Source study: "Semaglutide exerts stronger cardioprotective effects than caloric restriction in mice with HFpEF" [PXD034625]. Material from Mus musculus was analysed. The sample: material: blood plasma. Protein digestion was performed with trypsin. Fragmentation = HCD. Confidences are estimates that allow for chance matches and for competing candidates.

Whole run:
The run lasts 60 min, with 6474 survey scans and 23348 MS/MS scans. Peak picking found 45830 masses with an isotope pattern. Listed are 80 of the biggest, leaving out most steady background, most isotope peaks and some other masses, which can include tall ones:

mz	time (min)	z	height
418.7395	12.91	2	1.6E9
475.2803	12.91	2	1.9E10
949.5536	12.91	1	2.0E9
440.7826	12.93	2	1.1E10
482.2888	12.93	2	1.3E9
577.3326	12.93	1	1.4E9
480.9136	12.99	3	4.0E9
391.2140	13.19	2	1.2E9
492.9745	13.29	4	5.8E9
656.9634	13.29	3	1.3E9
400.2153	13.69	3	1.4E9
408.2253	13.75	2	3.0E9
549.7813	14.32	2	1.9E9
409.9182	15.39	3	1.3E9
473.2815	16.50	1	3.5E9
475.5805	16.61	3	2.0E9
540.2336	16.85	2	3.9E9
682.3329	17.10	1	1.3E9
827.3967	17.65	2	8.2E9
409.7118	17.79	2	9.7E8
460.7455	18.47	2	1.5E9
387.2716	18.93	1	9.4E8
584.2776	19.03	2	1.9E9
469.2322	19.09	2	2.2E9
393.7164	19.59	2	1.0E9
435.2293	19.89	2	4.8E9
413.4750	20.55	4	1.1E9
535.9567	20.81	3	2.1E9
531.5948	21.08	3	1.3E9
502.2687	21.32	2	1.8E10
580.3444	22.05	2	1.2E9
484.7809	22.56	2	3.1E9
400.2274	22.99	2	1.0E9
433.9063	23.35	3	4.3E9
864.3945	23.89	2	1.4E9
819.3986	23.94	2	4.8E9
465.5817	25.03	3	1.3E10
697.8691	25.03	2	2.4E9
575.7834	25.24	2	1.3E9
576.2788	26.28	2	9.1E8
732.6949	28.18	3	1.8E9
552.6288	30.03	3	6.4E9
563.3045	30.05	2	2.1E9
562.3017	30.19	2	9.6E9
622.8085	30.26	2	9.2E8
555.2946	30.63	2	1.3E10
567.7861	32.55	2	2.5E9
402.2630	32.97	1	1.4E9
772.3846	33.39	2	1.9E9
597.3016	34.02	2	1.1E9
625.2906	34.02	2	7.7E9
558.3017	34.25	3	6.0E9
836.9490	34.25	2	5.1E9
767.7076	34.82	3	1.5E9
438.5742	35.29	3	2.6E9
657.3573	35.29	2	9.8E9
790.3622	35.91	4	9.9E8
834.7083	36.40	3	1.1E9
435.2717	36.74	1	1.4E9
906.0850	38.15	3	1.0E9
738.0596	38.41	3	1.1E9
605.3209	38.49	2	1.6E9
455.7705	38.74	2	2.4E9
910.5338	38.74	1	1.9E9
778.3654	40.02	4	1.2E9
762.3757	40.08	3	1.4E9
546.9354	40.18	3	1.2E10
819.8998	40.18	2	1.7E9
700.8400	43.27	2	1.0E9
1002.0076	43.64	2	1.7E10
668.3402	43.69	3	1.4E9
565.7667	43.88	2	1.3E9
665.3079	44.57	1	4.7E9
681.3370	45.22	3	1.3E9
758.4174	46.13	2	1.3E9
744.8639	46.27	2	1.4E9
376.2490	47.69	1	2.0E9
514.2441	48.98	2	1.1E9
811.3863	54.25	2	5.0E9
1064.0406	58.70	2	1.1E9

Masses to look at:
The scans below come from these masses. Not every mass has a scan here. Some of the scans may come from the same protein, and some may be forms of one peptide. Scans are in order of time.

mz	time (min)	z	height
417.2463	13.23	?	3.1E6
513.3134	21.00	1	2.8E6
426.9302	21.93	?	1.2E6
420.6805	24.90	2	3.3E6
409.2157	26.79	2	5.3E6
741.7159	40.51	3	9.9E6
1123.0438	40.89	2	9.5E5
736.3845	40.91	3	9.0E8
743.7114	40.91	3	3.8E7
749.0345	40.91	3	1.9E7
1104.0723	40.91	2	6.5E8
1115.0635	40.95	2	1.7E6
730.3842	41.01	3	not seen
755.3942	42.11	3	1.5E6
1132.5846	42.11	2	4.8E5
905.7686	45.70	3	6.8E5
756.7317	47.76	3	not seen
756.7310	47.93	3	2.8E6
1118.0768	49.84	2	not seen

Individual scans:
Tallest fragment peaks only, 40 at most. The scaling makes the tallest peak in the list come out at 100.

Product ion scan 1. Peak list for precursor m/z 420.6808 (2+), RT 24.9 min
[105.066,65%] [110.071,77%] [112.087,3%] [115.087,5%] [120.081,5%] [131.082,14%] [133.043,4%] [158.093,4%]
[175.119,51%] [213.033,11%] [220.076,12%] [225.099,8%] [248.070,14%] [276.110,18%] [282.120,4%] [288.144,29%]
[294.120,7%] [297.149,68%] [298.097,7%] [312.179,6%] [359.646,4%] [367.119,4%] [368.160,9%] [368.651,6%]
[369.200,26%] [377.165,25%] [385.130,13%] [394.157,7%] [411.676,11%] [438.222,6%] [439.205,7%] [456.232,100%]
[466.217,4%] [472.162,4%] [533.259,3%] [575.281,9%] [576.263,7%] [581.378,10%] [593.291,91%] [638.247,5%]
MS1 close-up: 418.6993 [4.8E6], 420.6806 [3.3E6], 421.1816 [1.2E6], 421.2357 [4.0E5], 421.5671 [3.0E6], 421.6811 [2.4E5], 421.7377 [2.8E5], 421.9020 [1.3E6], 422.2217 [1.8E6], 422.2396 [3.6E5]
Sequence: SC[Carbamidomethyl]HSGHR, very strong
Ions assigned: y(4) = 456.232 | y(5) = 593.291 | imm. H = 110.071 | y(5)++ = 297.149 | y(1) = 175.119 | y(5)-H2O++ = 288.144 | y(3) = 369.200 | y(6)++ = 377.165 | b(2) = 248.070 | b(3) = 385.130 | a(2) = 220.076 | p-H2O++ = 411.676 | y(5)-H2O = 575.281 | y(6)-H2O++ = 368.160 | internal HS = 225.099 | y(5)-NH3 = 576.263 | internal C[Carbamidomethyl]H = 298.097 | y(4)-NH3 = 439.205 | y(4)-H2O = 438.222 | y(6)-NH3++ = 368.651 | y(2) = 312.179 | internal HSG = 282.120 | y(1)-NH3 = 158.093 | b(3)-H2O = 367.119 | b(4) = 472.162 | imm. C(cam) = 133.043 | imm. R-NH3 = 112.087

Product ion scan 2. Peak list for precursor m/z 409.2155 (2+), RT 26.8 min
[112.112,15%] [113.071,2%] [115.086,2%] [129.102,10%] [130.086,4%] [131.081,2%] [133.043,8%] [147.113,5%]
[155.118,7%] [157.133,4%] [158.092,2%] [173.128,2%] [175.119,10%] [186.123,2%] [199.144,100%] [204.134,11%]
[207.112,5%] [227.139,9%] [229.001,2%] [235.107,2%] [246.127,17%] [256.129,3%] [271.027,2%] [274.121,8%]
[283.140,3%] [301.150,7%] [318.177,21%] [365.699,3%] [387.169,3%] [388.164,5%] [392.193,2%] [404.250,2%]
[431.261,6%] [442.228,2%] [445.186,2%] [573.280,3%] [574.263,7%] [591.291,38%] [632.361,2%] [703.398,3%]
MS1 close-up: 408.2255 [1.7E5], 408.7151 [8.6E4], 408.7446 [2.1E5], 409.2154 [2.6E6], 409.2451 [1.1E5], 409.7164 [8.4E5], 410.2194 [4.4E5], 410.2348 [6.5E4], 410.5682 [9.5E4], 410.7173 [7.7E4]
Sequence: [Delta:H(2)C(2)]-SIC[Carbamidomethyl]INGK, moderate
Ions assigned: a(2) = 199.144 | y(5) = 591.291 | y(3) = 318.177 | internal IC[Carbamidomethyl]-CO = 246.127 | y(2) = 204.134 | y(1)-H2O = 129.102 | b(2) = 227.139 | internal IC[Carbamidomethyl] = 274.121 | imm. C(cam) = 133.043 | y(3)-NH3 = 301.150 | y(5)-NH3 = 574.263 | y(4) = 431.261 | internal C[Carbamidomethyl]IN = 388.164 | y(1) = 147.113 | y(1)-NH3 = 130.086 | b(3) = 387.169 | internal C[Carbamidomethyl]ING = 445.186 | y(2)-H2O = 186.123

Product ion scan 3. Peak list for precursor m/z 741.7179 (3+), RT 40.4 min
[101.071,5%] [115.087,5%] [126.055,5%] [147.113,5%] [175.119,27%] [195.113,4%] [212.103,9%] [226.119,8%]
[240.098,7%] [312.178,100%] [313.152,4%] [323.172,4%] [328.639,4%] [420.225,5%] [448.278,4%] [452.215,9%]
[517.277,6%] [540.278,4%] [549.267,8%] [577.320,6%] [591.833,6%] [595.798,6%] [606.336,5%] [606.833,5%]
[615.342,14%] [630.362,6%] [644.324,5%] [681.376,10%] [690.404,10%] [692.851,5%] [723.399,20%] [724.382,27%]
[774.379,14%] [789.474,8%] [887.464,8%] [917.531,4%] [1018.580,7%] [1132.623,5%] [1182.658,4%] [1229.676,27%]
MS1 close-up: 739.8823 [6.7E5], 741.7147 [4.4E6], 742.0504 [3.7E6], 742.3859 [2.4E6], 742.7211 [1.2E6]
Sequence: TSC[Carbamidomethyl]PPP[Oxidation]PQIPNTQVIETTVK, very weak; TSC[Carbamidomethyl]PP[Oxidation]PPQIPNTQVIETTVK, very weak; TSC[Carbamidomethyl]P[Oxidation]PPPQIPNTQVIETTVK, very weak
These differ only in where the modification sits.
Ions assigned, assuming the first: y(11) = 1229.676 | y(11)++ = 615.342 | y(6) = 690.404 | y(7) = 789.474 | y(9) = 1018.580 | y(5) = 577.320 | y(1) = 147.113 | y(10) = 1132.623 | y(11)-NH3++ = 606.833 | y(11)-H2O++ = 606.336 | imm. Q = 101.071 | y(8) = 917.531 | y(4) = 448.278 | internal PNTQV = 540.278 | internal PNT = 313.152

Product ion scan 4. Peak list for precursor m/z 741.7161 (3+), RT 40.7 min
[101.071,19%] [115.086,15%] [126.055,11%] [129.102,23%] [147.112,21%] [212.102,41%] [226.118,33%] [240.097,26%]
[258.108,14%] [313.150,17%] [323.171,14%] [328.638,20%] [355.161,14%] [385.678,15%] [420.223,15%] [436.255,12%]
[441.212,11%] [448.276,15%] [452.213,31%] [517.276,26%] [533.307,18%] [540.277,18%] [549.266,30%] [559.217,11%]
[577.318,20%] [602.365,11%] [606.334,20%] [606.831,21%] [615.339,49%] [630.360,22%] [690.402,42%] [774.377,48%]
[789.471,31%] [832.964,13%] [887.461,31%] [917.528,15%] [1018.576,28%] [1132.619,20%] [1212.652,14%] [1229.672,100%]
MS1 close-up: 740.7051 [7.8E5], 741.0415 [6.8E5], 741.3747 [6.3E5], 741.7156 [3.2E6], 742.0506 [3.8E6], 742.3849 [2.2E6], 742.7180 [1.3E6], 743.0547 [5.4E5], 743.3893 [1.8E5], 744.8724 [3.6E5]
Sequence: TSC[Carbamidomethyl]PP[Oxidation]PPQIPNTQVIETTVK, very weak; TSC[Carbamidomethyl]P[Oxidation]PPPQIPNTQVIETTVK, very weak
These differ only in where the modification sits.
Ions assigned, assuming the first: y(11) = 1229.672 | y(11)++ = 615.339 | y(6) = 690.402 | internal PN = 212.102 | internal PQ = 226.118 | y(7) = 789.471 | y(9) = 1018.576 | y(1)-H2O = 129.102 | y(1) = 147.112 | y(11)-NH3++ = 606.831 | y(10) = 1132.619 | y(11)-H2O++ = 606.334 | y(5) = 577.318 | imm. Q = 101.071 | internal PPQIP = 533.307 | internal PNTQV = 540.277 | internal PNT = 313.150 | y(8) = 917.528 | y(4) = 448.276 | y(11)-NH3 = 1212.652 | internal PPQ = 323.171 | y(15)++ = 832.964 | internal PPQI = 436.255 | b(5) = 559.217

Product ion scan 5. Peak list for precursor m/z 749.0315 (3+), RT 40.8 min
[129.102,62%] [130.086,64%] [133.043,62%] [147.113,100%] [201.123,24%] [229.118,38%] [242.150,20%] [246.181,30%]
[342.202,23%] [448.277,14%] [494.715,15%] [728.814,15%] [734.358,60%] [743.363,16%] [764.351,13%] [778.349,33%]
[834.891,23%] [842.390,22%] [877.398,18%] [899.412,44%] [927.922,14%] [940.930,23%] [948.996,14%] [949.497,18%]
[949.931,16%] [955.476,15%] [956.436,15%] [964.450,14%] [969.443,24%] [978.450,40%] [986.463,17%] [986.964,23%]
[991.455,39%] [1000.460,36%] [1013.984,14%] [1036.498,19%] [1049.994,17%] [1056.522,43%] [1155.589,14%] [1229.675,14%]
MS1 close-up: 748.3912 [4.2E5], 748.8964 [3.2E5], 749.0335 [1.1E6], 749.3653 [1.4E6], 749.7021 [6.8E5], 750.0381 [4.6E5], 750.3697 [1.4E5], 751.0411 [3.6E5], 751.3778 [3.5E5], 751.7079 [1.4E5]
Sequence: TSC[Carbamidomethyl]PPPPQIPNTQVIETTVK + a calcium ion in place of two protons (+37.947 Da) (site open), weak
Ions assigned: y(1) = 147.113 | y(1)-NH3 = 130.086 | y(1)-H2O = 129.102 | imm. C(cam) = 133.043 | y(9) = 1056.522 | y(2) = 246.181 | y(17)++ 13C = 949.497 | p-NH3+++ = 743.363 | y(8) = 955.476 | y(17)++ = 948.996 | y(4) = 448.277

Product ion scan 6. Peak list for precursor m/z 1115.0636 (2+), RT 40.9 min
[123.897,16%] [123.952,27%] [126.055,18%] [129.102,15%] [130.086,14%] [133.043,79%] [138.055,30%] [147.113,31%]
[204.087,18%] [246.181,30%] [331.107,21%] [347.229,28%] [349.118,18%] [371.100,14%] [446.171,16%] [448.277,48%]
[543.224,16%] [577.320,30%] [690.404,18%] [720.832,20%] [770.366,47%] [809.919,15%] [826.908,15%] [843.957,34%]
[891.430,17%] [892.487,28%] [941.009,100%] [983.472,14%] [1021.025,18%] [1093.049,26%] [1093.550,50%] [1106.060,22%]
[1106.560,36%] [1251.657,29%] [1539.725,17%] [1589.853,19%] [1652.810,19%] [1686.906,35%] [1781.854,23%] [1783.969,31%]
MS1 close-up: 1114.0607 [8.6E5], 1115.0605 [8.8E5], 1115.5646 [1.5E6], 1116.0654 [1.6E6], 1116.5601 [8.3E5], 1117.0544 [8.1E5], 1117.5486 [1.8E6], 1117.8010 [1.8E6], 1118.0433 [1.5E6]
Sequence: unassigned

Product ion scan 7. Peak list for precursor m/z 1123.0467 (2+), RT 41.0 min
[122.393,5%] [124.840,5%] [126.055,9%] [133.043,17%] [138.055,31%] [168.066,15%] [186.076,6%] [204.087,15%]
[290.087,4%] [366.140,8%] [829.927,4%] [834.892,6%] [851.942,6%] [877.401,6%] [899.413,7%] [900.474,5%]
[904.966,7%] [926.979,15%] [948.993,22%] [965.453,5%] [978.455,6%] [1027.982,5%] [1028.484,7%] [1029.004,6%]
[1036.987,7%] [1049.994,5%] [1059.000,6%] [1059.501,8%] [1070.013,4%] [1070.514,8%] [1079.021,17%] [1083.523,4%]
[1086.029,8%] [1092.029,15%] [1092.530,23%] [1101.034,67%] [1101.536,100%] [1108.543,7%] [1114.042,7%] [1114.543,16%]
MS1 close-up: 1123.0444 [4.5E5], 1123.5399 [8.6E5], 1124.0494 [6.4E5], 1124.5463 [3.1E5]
Sequence: TSC[Carbamidomethyl]PPPPQIPNTQVIETTVK plus a calcium ion in place of two protons (+37.947 Da), site not determined, weak
Ions assigned: y(17)++ = 948.993 | imm. C(cam) = 133.043 | p-NH3++ = 1114.543 | p-H2O++ = 1114.042 | y(18)++ = 1029.004 | y(15)++ = 851.942 | b(9) = 978.455 | y(16)++ = 900.474

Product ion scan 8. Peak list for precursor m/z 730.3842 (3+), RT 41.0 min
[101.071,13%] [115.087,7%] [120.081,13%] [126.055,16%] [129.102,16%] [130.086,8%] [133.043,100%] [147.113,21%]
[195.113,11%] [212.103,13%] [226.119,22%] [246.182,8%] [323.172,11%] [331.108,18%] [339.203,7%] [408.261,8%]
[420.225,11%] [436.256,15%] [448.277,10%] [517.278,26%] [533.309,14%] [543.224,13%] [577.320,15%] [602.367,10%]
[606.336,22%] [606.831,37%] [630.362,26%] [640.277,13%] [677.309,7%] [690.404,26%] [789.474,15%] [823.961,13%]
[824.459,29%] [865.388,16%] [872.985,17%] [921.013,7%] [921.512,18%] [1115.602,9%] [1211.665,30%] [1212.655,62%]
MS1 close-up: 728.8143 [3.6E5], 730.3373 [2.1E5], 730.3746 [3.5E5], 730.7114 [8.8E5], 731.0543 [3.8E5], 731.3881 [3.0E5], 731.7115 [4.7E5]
Sequence: TSC[Carbamidomethyl]PPPPQIPNT[Dehydrated]QVIETTVK, moderate
Ions assigned: imm. C(cam) = 133.043 | y(11) = 1211.665 | internal PPPPQI = 630.362 | internal PPPPQ = 517.278 | y(6) = 690.404 | y(11)++ = 606.336 | y(1) = 147.113 | b(3)-H2O = 331.108 | b(8) = 865.388 | y(1)-H2O = 129.102 | y(5) = 577.320 | internal PPQI = 436.256 | y(7) = 789.474 | internal PPPQI = 533.309 | b(5) = 543.224 | b(6) = 640.277 | y(15)++ = 823.961 | imm. Q = 101.071 | internal PPPQ = 420.225 | internal PPQ = 323.172 | y(4) = 448.277 | y(1)-NH3 = 130.086 | y(2) = 246.182 | internal PQI = 339.203 | y(17)++ = 921.013

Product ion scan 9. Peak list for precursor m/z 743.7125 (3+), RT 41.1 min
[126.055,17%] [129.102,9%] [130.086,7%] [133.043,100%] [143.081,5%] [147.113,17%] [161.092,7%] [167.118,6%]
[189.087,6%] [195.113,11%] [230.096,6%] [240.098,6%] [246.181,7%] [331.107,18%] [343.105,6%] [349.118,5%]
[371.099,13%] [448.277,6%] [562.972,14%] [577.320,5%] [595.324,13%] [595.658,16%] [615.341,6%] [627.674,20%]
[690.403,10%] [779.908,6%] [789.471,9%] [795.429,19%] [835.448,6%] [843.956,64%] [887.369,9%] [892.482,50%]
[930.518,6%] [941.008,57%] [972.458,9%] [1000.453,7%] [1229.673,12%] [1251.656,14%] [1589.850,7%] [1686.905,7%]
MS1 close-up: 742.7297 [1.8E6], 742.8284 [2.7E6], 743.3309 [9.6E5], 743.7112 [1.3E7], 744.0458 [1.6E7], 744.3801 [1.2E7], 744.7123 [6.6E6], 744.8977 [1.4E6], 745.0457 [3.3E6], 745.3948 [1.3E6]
Sequence: no confident match

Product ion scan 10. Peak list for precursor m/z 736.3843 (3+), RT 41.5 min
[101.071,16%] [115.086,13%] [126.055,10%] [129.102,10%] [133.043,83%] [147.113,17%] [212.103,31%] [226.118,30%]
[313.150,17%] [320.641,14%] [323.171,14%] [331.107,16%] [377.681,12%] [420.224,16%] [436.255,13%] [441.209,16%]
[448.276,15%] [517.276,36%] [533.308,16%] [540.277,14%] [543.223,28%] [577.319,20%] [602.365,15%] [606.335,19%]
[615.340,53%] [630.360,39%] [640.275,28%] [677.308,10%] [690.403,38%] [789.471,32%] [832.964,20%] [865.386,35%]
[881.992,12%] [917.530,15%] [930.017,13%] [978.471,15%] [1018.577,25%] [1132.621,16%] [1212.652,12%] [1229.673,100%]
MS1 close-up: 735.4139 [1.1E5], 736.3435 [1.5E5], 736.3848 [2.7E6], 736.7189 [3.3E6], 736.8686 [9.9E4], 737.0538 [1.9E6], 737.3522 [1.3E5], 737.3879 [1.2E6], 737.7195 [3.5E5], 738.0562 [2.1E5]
Sequence: TSC[Carbamidomethyl]PPPPQIPNTQVIETTVK, very strong
Ions assigned: y(11) = 1229.673 | imm. C(cam) = 133.043 | y(11)++ = 615.340 | internal PPPPQI = 630.360 | y(6) = 690.403 | internal PPPPQ = 517.276 | b(8) = 865.386 | y(7) = 789.471 | internal PN = 212.103 | internal PQ = 226.118 | b(5) = 543.223 | b(6) = 640.275 | y(9) = 1018.577 | y(15)++ = 832.964 | y(5) = 577.319 | y(11)-H2O++ = 606.335 | y(1) = 147.113 | internal PNT = 313.150 | b(3)-H2O = 331.107 | y(10) = 1132.621 | internal PPPQI = 533.308 | imm. Q = 101.071 | internal PNTQ = 441.209 | internal PPPQ = 420.224 | y(8) = 917.530 | y(4) = 448.276 | b(9) = 978.471 | internal PPQ = 323.171 | internal PNTQV = 540.277 | y(17)++ = 930.017 | internal PPQI = 436.255 | y(11)-NH3 = 1212.652 | y(1)-H2O = 129.102

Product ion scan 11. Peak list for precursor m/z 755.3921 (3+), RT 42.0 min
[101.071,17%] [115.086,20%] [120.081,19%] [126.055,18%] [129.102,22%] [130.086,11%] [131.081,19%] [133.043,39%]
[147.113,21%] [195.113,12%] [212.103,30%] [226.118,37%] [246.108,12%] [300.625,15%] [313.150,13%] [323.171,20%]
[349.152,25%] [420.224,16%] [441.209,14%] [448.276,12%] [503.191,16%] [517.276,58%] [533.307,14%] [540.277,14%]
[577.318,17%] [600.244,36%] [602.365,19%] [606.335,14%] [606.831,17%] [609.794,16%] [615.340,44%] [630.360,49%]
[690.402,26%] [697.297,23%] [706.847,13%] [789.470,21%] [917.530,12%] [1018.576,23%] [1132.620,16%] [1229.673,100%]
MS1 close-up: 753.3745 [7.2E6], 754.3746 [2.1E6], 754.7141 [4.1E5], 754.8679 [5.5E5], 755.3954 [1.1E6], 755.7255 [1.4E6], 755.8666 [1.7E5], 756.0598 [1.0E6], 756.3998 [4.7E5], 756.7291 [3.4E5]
Compared with scan 10, this peptide measures about 57.02 Da heavier. The peaks in common include scan 10's y(5), y(6), y(7), y(8), y(9), y(10), y(11) and y(11)++. Moved by the same mass: scan 10's b(5) to 600.244, b(6) to 697.297.
Sequence: [Carbamidomethyl]-TSC[Carbamidomethyl]PPPPQIPNTQVIETTVK, moderate
Ions assigned: y(11) = 1229.673 | internal PPPPQ = 517.276 | internal PPPPQI = 630.360 | y(11)++ = 615.340 | imm. C(cam) = 133.043 | internal PQ = 226.118 | b(5) = 600.244 | internal PN = 212.103 | y(6) = 690.402 | b(6) = 697.297 | y(9) = 1018.576 | y(1)-H2O = 129.102 | y(7) = 789.470 | y(1) = 147.113 | internal PPQ = 323.171 | a(1) = 131.081 | imm. Q = 101.071 | y(5) = 577.318 | y(11)-NH3++ = 606.831 | internal PPPQ = 420.224 | y(10) = 1132.620 | b(4) = 503.191 | internal PNTQ = 441.209 | internal PPPQI = 533.307 | y(11)-H2O++ = 606.335 | internal PNTQV = 540.277 | internal PNT = 313.150 | y(8) = 917.530 | y(4) = 448.276 | internal PP = 195.113 | b(2) = 246.108 | y(1)-NH3 = 130.086

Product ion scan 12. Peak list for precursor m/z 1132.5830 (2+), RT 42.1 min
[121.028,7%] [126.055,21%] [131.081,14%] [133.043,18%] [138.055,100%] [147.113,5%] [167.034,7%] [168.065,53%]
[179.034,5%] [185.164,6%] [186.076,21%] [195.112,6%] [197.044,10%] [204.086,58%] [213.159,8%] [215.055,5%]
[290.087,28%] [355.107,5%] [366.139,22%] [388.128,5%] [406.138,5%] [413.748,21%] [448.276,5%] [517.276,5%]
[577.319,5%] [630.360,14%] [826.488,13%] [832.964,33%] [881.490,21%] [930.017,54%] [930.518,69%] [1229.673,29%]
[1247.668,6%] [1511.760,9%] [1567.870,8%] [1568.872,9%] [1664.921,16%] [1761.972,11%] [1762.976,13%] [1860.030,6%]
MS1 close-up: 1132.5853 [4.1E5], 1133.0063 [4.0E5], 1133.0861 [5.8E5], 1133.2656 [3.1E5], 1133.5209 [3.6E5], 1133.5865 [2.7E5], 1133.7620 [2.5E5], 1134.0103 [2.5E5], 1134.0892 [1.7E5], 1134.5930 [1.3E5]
Sequence: [Carbamidomethyl]-TSC[Carbamidomethyl]PPPPQIPNTQVIETTVK, very weak
Ions assigned: y(17)++ 13C = 930.518 | y(17)++ = 930.017 | y(15)++ = 832.964 | y(11) = 1229.673 | y(16)++ = 881.490 | imm. C(cam) = 133.043 | y(15) = 1664.921 | a(1) = 131.081 | internal PPPPQI = 630.360 | y(16) 13C = 1762.976 | y(16) = 1761.972 | y(14) 13C = 1568.872 | y(14) = 1567.870 | b(3)-H2O = 388.128 | internal PPPPQ = 517.276 | b(3) = 406.138 | y(4) = 448.276 | y(5) = 577.319 | y(1) = 147.113

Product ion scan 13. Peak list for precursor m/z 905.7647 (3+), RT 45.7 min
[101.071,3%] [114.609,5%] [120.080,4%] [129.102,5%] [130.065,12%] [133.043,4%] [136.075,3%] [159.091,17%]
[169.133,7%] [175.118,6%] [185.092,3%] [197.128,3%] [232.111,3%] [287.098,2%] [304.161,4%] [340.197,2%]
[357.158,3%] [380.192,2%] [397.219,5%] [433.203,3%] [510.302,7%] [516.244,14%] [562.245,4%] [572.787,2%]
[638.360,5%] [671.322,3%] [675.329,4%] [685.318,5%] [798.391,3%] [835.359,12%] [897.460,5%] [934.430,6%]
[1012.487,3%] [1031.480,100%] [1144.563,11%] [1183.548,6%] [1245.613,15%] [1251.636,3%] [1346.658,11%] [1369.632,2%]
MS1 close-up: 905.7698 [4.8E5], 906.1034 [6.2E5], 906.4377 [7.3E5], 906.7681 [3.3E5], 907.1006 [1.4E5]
Sequence: GPNKIQC[Carbamidomethyl]VDGNWTTLPVC[Carbamidomethyl]IEEER, very strong
Ions assigned: y(8) = 1031.480 | imm. W = 159.091 | y(10) = 1245.613 | y(8)++ = 516.244 | y(6) = 835.359 | y(11) = 1346.658 | y(9) = 1144.563 | internal PV-CO = 169.133 | b(5) = 510.302 | b(11) = 1183.548 | y(7) = 934.430 | y(1) = 175.118 | b(4) = 397.219 | b(6) = 638.360 | b(12)++ = 685.318 | b(8) = 897.460 | y(2) = 304.161 | y(5) = 675.329 | imm. C(cam) = 133.043 | y(4) = 562.245 | internal PV = 197.128 | b(7) = 798.391 | b(9) = 1012.487 | imm. Q = 101.071 | y(3) = 433.203 | internal PVC[Carbamidomethyl] = 357.158 | internal PNK = 340.197 | internal DGN = 287.098 | b(4)-NH3 = 380.192 | b(12) = 1369.632 | y(9)++ = 572.787

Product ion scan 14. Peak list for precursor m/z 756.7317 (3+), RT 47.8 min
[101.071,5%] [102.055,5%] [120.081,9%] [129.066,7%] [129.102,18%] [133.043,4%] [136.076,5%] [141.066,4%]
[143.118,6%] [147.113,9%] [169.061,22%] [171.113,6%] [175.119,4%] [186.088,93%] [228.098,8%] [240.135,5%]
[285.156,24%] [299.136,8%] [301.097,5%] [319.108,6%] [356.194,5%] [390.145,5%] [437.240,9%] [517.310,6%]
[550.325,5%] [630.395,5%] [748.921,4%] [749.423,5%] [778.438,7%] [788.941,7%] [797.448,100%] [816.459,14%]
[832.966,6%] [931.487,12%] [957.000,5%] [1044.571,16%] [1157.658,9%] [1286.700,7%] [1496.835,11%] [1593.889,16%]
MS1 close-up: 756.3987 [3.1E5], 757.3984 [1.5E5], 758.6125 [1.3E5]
Sequence: GQVASC[Carbamidomethyl]APPLEILN[Deamidated]GEINGAKK picked at isotope +1, strong
Ions assigned: y(15)++ = 797.448 | b(2) = 186.088 | b(3) = 285.156 | b(2)-NH3 = 169.061 | y(1)-H2O = 129.102 | y(15) = 1593.889 | y(10) = 1044.571 | y(8) = 816.459 | y(9) = 931.487 | y(14) = 1496.835 | internal PPLE = 437.240 | y(1) = 147.113 | y(11) = 1157.658 | y(12) = 1286.700 | y(15)-NH3++ = 788.941 | internal GA = 129.066 | internal ASC[Carbamidomethyl] = 319.108 | internal VA = 171.113 | y(16)++ = 832.966 | internal VA-CO = 143.118 | y(5) = 517.310 | internal ASC[Carbamidomethyl]-H2O = 301.097 | y(14)++ 13C = 749.423 | b(4) = 356.194 | imm. Q = 101.071 | internal PPLEI = 550.325 | y(6) = 630.395 | internal ASC[Carbamidomethyl]A = 390.145 | imm. E = 102.055 | imm. C(cam) = 133.043 | y(14)++ = 748.921

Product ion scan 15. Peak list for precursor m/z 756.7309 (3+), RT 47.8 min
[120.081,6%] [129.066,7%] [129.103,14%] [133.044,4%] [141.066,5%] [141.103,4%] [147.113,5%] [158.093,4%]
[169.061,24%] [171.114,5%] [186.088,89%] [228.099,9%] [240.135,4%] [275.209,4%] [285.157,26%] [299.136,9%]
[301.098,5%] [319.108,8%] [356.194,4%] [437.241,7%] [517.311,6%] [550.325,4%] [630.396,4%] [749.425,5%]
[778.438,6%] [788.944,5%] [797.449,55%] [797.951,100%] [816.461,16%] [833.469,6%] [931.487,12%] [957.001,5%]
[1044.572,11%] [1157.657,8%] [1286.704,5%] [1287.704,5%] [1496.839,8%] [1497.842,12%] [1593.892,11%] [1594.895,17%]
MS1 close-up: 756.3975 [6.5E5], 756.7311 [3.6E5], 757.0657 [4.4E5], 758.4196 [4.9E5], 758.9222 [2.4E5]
Sequence: GQVASC[Carbamidomethyl]APPLEILN[Deamidated]GEINGAKK picked at isotope +1, strong
Ions assigned: y(15)++ 13C = 797.951 | b(2) = 186.088 | y(15)++ = 797.449 | b(3) = 285.157 | b(2)-NH3 = 169.061 | y(15) 13C = 1594.895 | y(8) = 816.461 | y(1)-H2O = 129.103 | y(14) 13C = 1497.842 | y(9) = 931.487 | y(10) = 1044.572 | y(15) = 1593.892 | y(14) = 1496.839 | y(11) = 1157.657 | internal ASC[Carbamidomethyl] = 319.108 | internal PPLE = 437.241 | internal GA = 129.066 | y(5) = 517.311 | internal ASC[Carbamidomethyl]-H2O = 301.098 | y(12) 13C = 1287.704 | internal VA = 171.114 | y(1) = 147.113 | y(12) = 1286.704 | b(4) = 356.194 | imm. C(cam) = 133.044 | internal PPLEI = 550.325 | y(2) = 275.209 | a(2) = 158.093 | y(6) = 630.396

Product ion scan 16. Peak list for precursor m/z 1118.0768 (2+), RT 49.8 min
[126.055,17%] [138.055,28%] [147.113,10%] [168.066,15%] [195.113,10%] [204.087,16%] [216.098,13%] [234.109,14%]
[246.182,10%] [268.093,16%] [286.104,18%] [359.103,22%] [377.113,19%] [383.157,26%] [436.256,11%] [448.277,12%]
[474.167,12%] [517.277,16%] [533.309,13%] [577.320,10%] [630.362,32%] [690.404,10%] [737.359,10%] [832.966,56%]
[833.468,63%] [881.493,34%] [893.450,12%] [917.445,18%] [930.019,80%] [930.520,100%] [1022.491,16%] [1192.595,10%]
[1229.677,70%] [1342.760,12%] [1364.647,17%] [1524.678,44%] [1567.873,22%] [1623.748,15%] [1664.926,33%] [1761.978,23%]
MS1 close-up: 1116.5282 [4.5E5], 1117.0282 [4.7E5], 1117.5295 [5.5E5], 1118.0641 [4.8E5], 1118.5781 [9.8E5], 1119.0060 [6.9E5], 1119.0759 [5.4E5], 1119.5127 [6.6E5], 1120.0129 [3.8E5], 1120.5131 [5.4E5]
Sequence: [Formyl]-TSC[Carbamidomethyl]PPPPQIPNTQVIETTVK, weak; TS[Formyl]C[Carbamidomethyl]PPPPQIPNTQVIETTVK, very weak; T[Formyl]SC[Carbamidomethyl]PPPPQIPNTQVIETTVK, very weak
These differ only in where the modification sits.
Ions assigned, assuming the first: y(17)++ 13C = 930.520 | y(17)++ = 930.019 | y(11) = 1229.677 | y(15)++ 13C = 833.468 | y(15)++ = 832.966 | y(16)++ = 881.493 | y(15) = 1664.926 | internal PPPPQI = 630.362 | y(16) = 1761.978 | b(3)-H2O = 359.103 | y(14) = 1567.873 | b(3) = 377.113 | internal PPPPQ = 517.277 | internal NT = 216.098 | internal PPPQI = 533.309 | b(4) = 474.167 | y(12) = 1342.760 | y(4) = 448.277 | internal PPQI = 436.256 | y(1) = 147.113 | y(5) = 577.320 | y(6) = 690.404 | internal PP = 195.113 | y(2) = 246.182

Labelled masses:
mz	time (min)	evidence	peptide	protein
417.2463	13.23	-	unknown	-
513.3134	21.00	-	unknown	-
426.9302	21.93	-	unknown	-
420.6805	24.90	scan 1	SC[Carbamidomethyl]HSGHR	Cfh
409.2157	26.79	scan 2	[Delta:H(2)C(2)]-SIC[Carbamidomethyl]INGK (uncertain)	Cfh, if the peptide is right
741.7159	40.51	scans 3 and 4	TSC[Carbamidomethyl]PP[Oxidation]PPQIPNTQVIETTVK (only a guess)	Cfh, if the peptide is right
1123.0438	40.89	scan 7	TSC[Carbamidomethyl]PPPPQIPNTQVIETTVK and a calcium ion in place of two protons (+37.947 Da), position not fixed by the fragments (only a guess)	Cfh, if the peptide is right
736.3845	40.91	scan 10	TSC[Carbamidomethyl]PPPPQIPNTQVIETTVK	Cfh
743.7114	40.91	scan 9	unknown	-
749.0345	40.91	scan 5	TSC[Carbamidomethyl]PPPPQIPNTQVIETTVK with a calcium ion in place of two protons (+37.947 Da) (unlocalised) (only a guess)	Cfh, if the peptide is right
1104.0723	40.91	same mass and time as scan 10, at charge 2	TSC[Carbamidomethyl]PPPPQIPNTQVIETTVK	Cfh
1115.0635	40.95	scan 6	unknown	-
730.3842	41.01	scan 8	TSC[Carbamidomethyl]PPPPQIPNT[Dehydrated]QVIETTVK (uncertain)	Cfh, if the peptide is right
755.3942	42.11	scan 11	[Carbamidomethyl]-TSC[Carbamidomethyl]PPPPQIPNTQVIETTVK (uncertain)	Cfh, if the peptide is right
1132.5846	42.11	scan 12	[Carbamidomethyl]-TSC[Carbamidomethyl]PPPPQIPNTQVIETTVK (only a guess)	Cfh, if the peptide is right
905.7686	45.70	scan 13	GPNKIQC[Carbamidomethyl]VDGNWTTLPVC[Carbamidomethyl]IEEER	Cfh
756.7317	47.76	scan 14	GQVASC[Carbamidomethyl]APPLEILN[Deamidated]GEINGAKK picked at isotope +1	Cfh
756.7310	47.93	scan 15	GQVASC[Carbamidomethyl]APPLEILN[Deamidated]GEINGAKK picked at isotope +1	Cfh
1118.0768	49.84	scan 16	[Formyl]-TSC[Carbamidomethyl]PPPPQIPNTQVIETTVK (site uncertain)	Cfh

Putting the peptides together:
- Scans 1, 10, 13, 14, 15 and 16: 4 peptides of Complement factor H (Cfh, P06909). These scans cover residues 596-602, 624-645, 666-688 and 806-825 of its 1234 residues. Scans 2, 3, 4, 5, 7, 8, 11 and 12 may belong here too.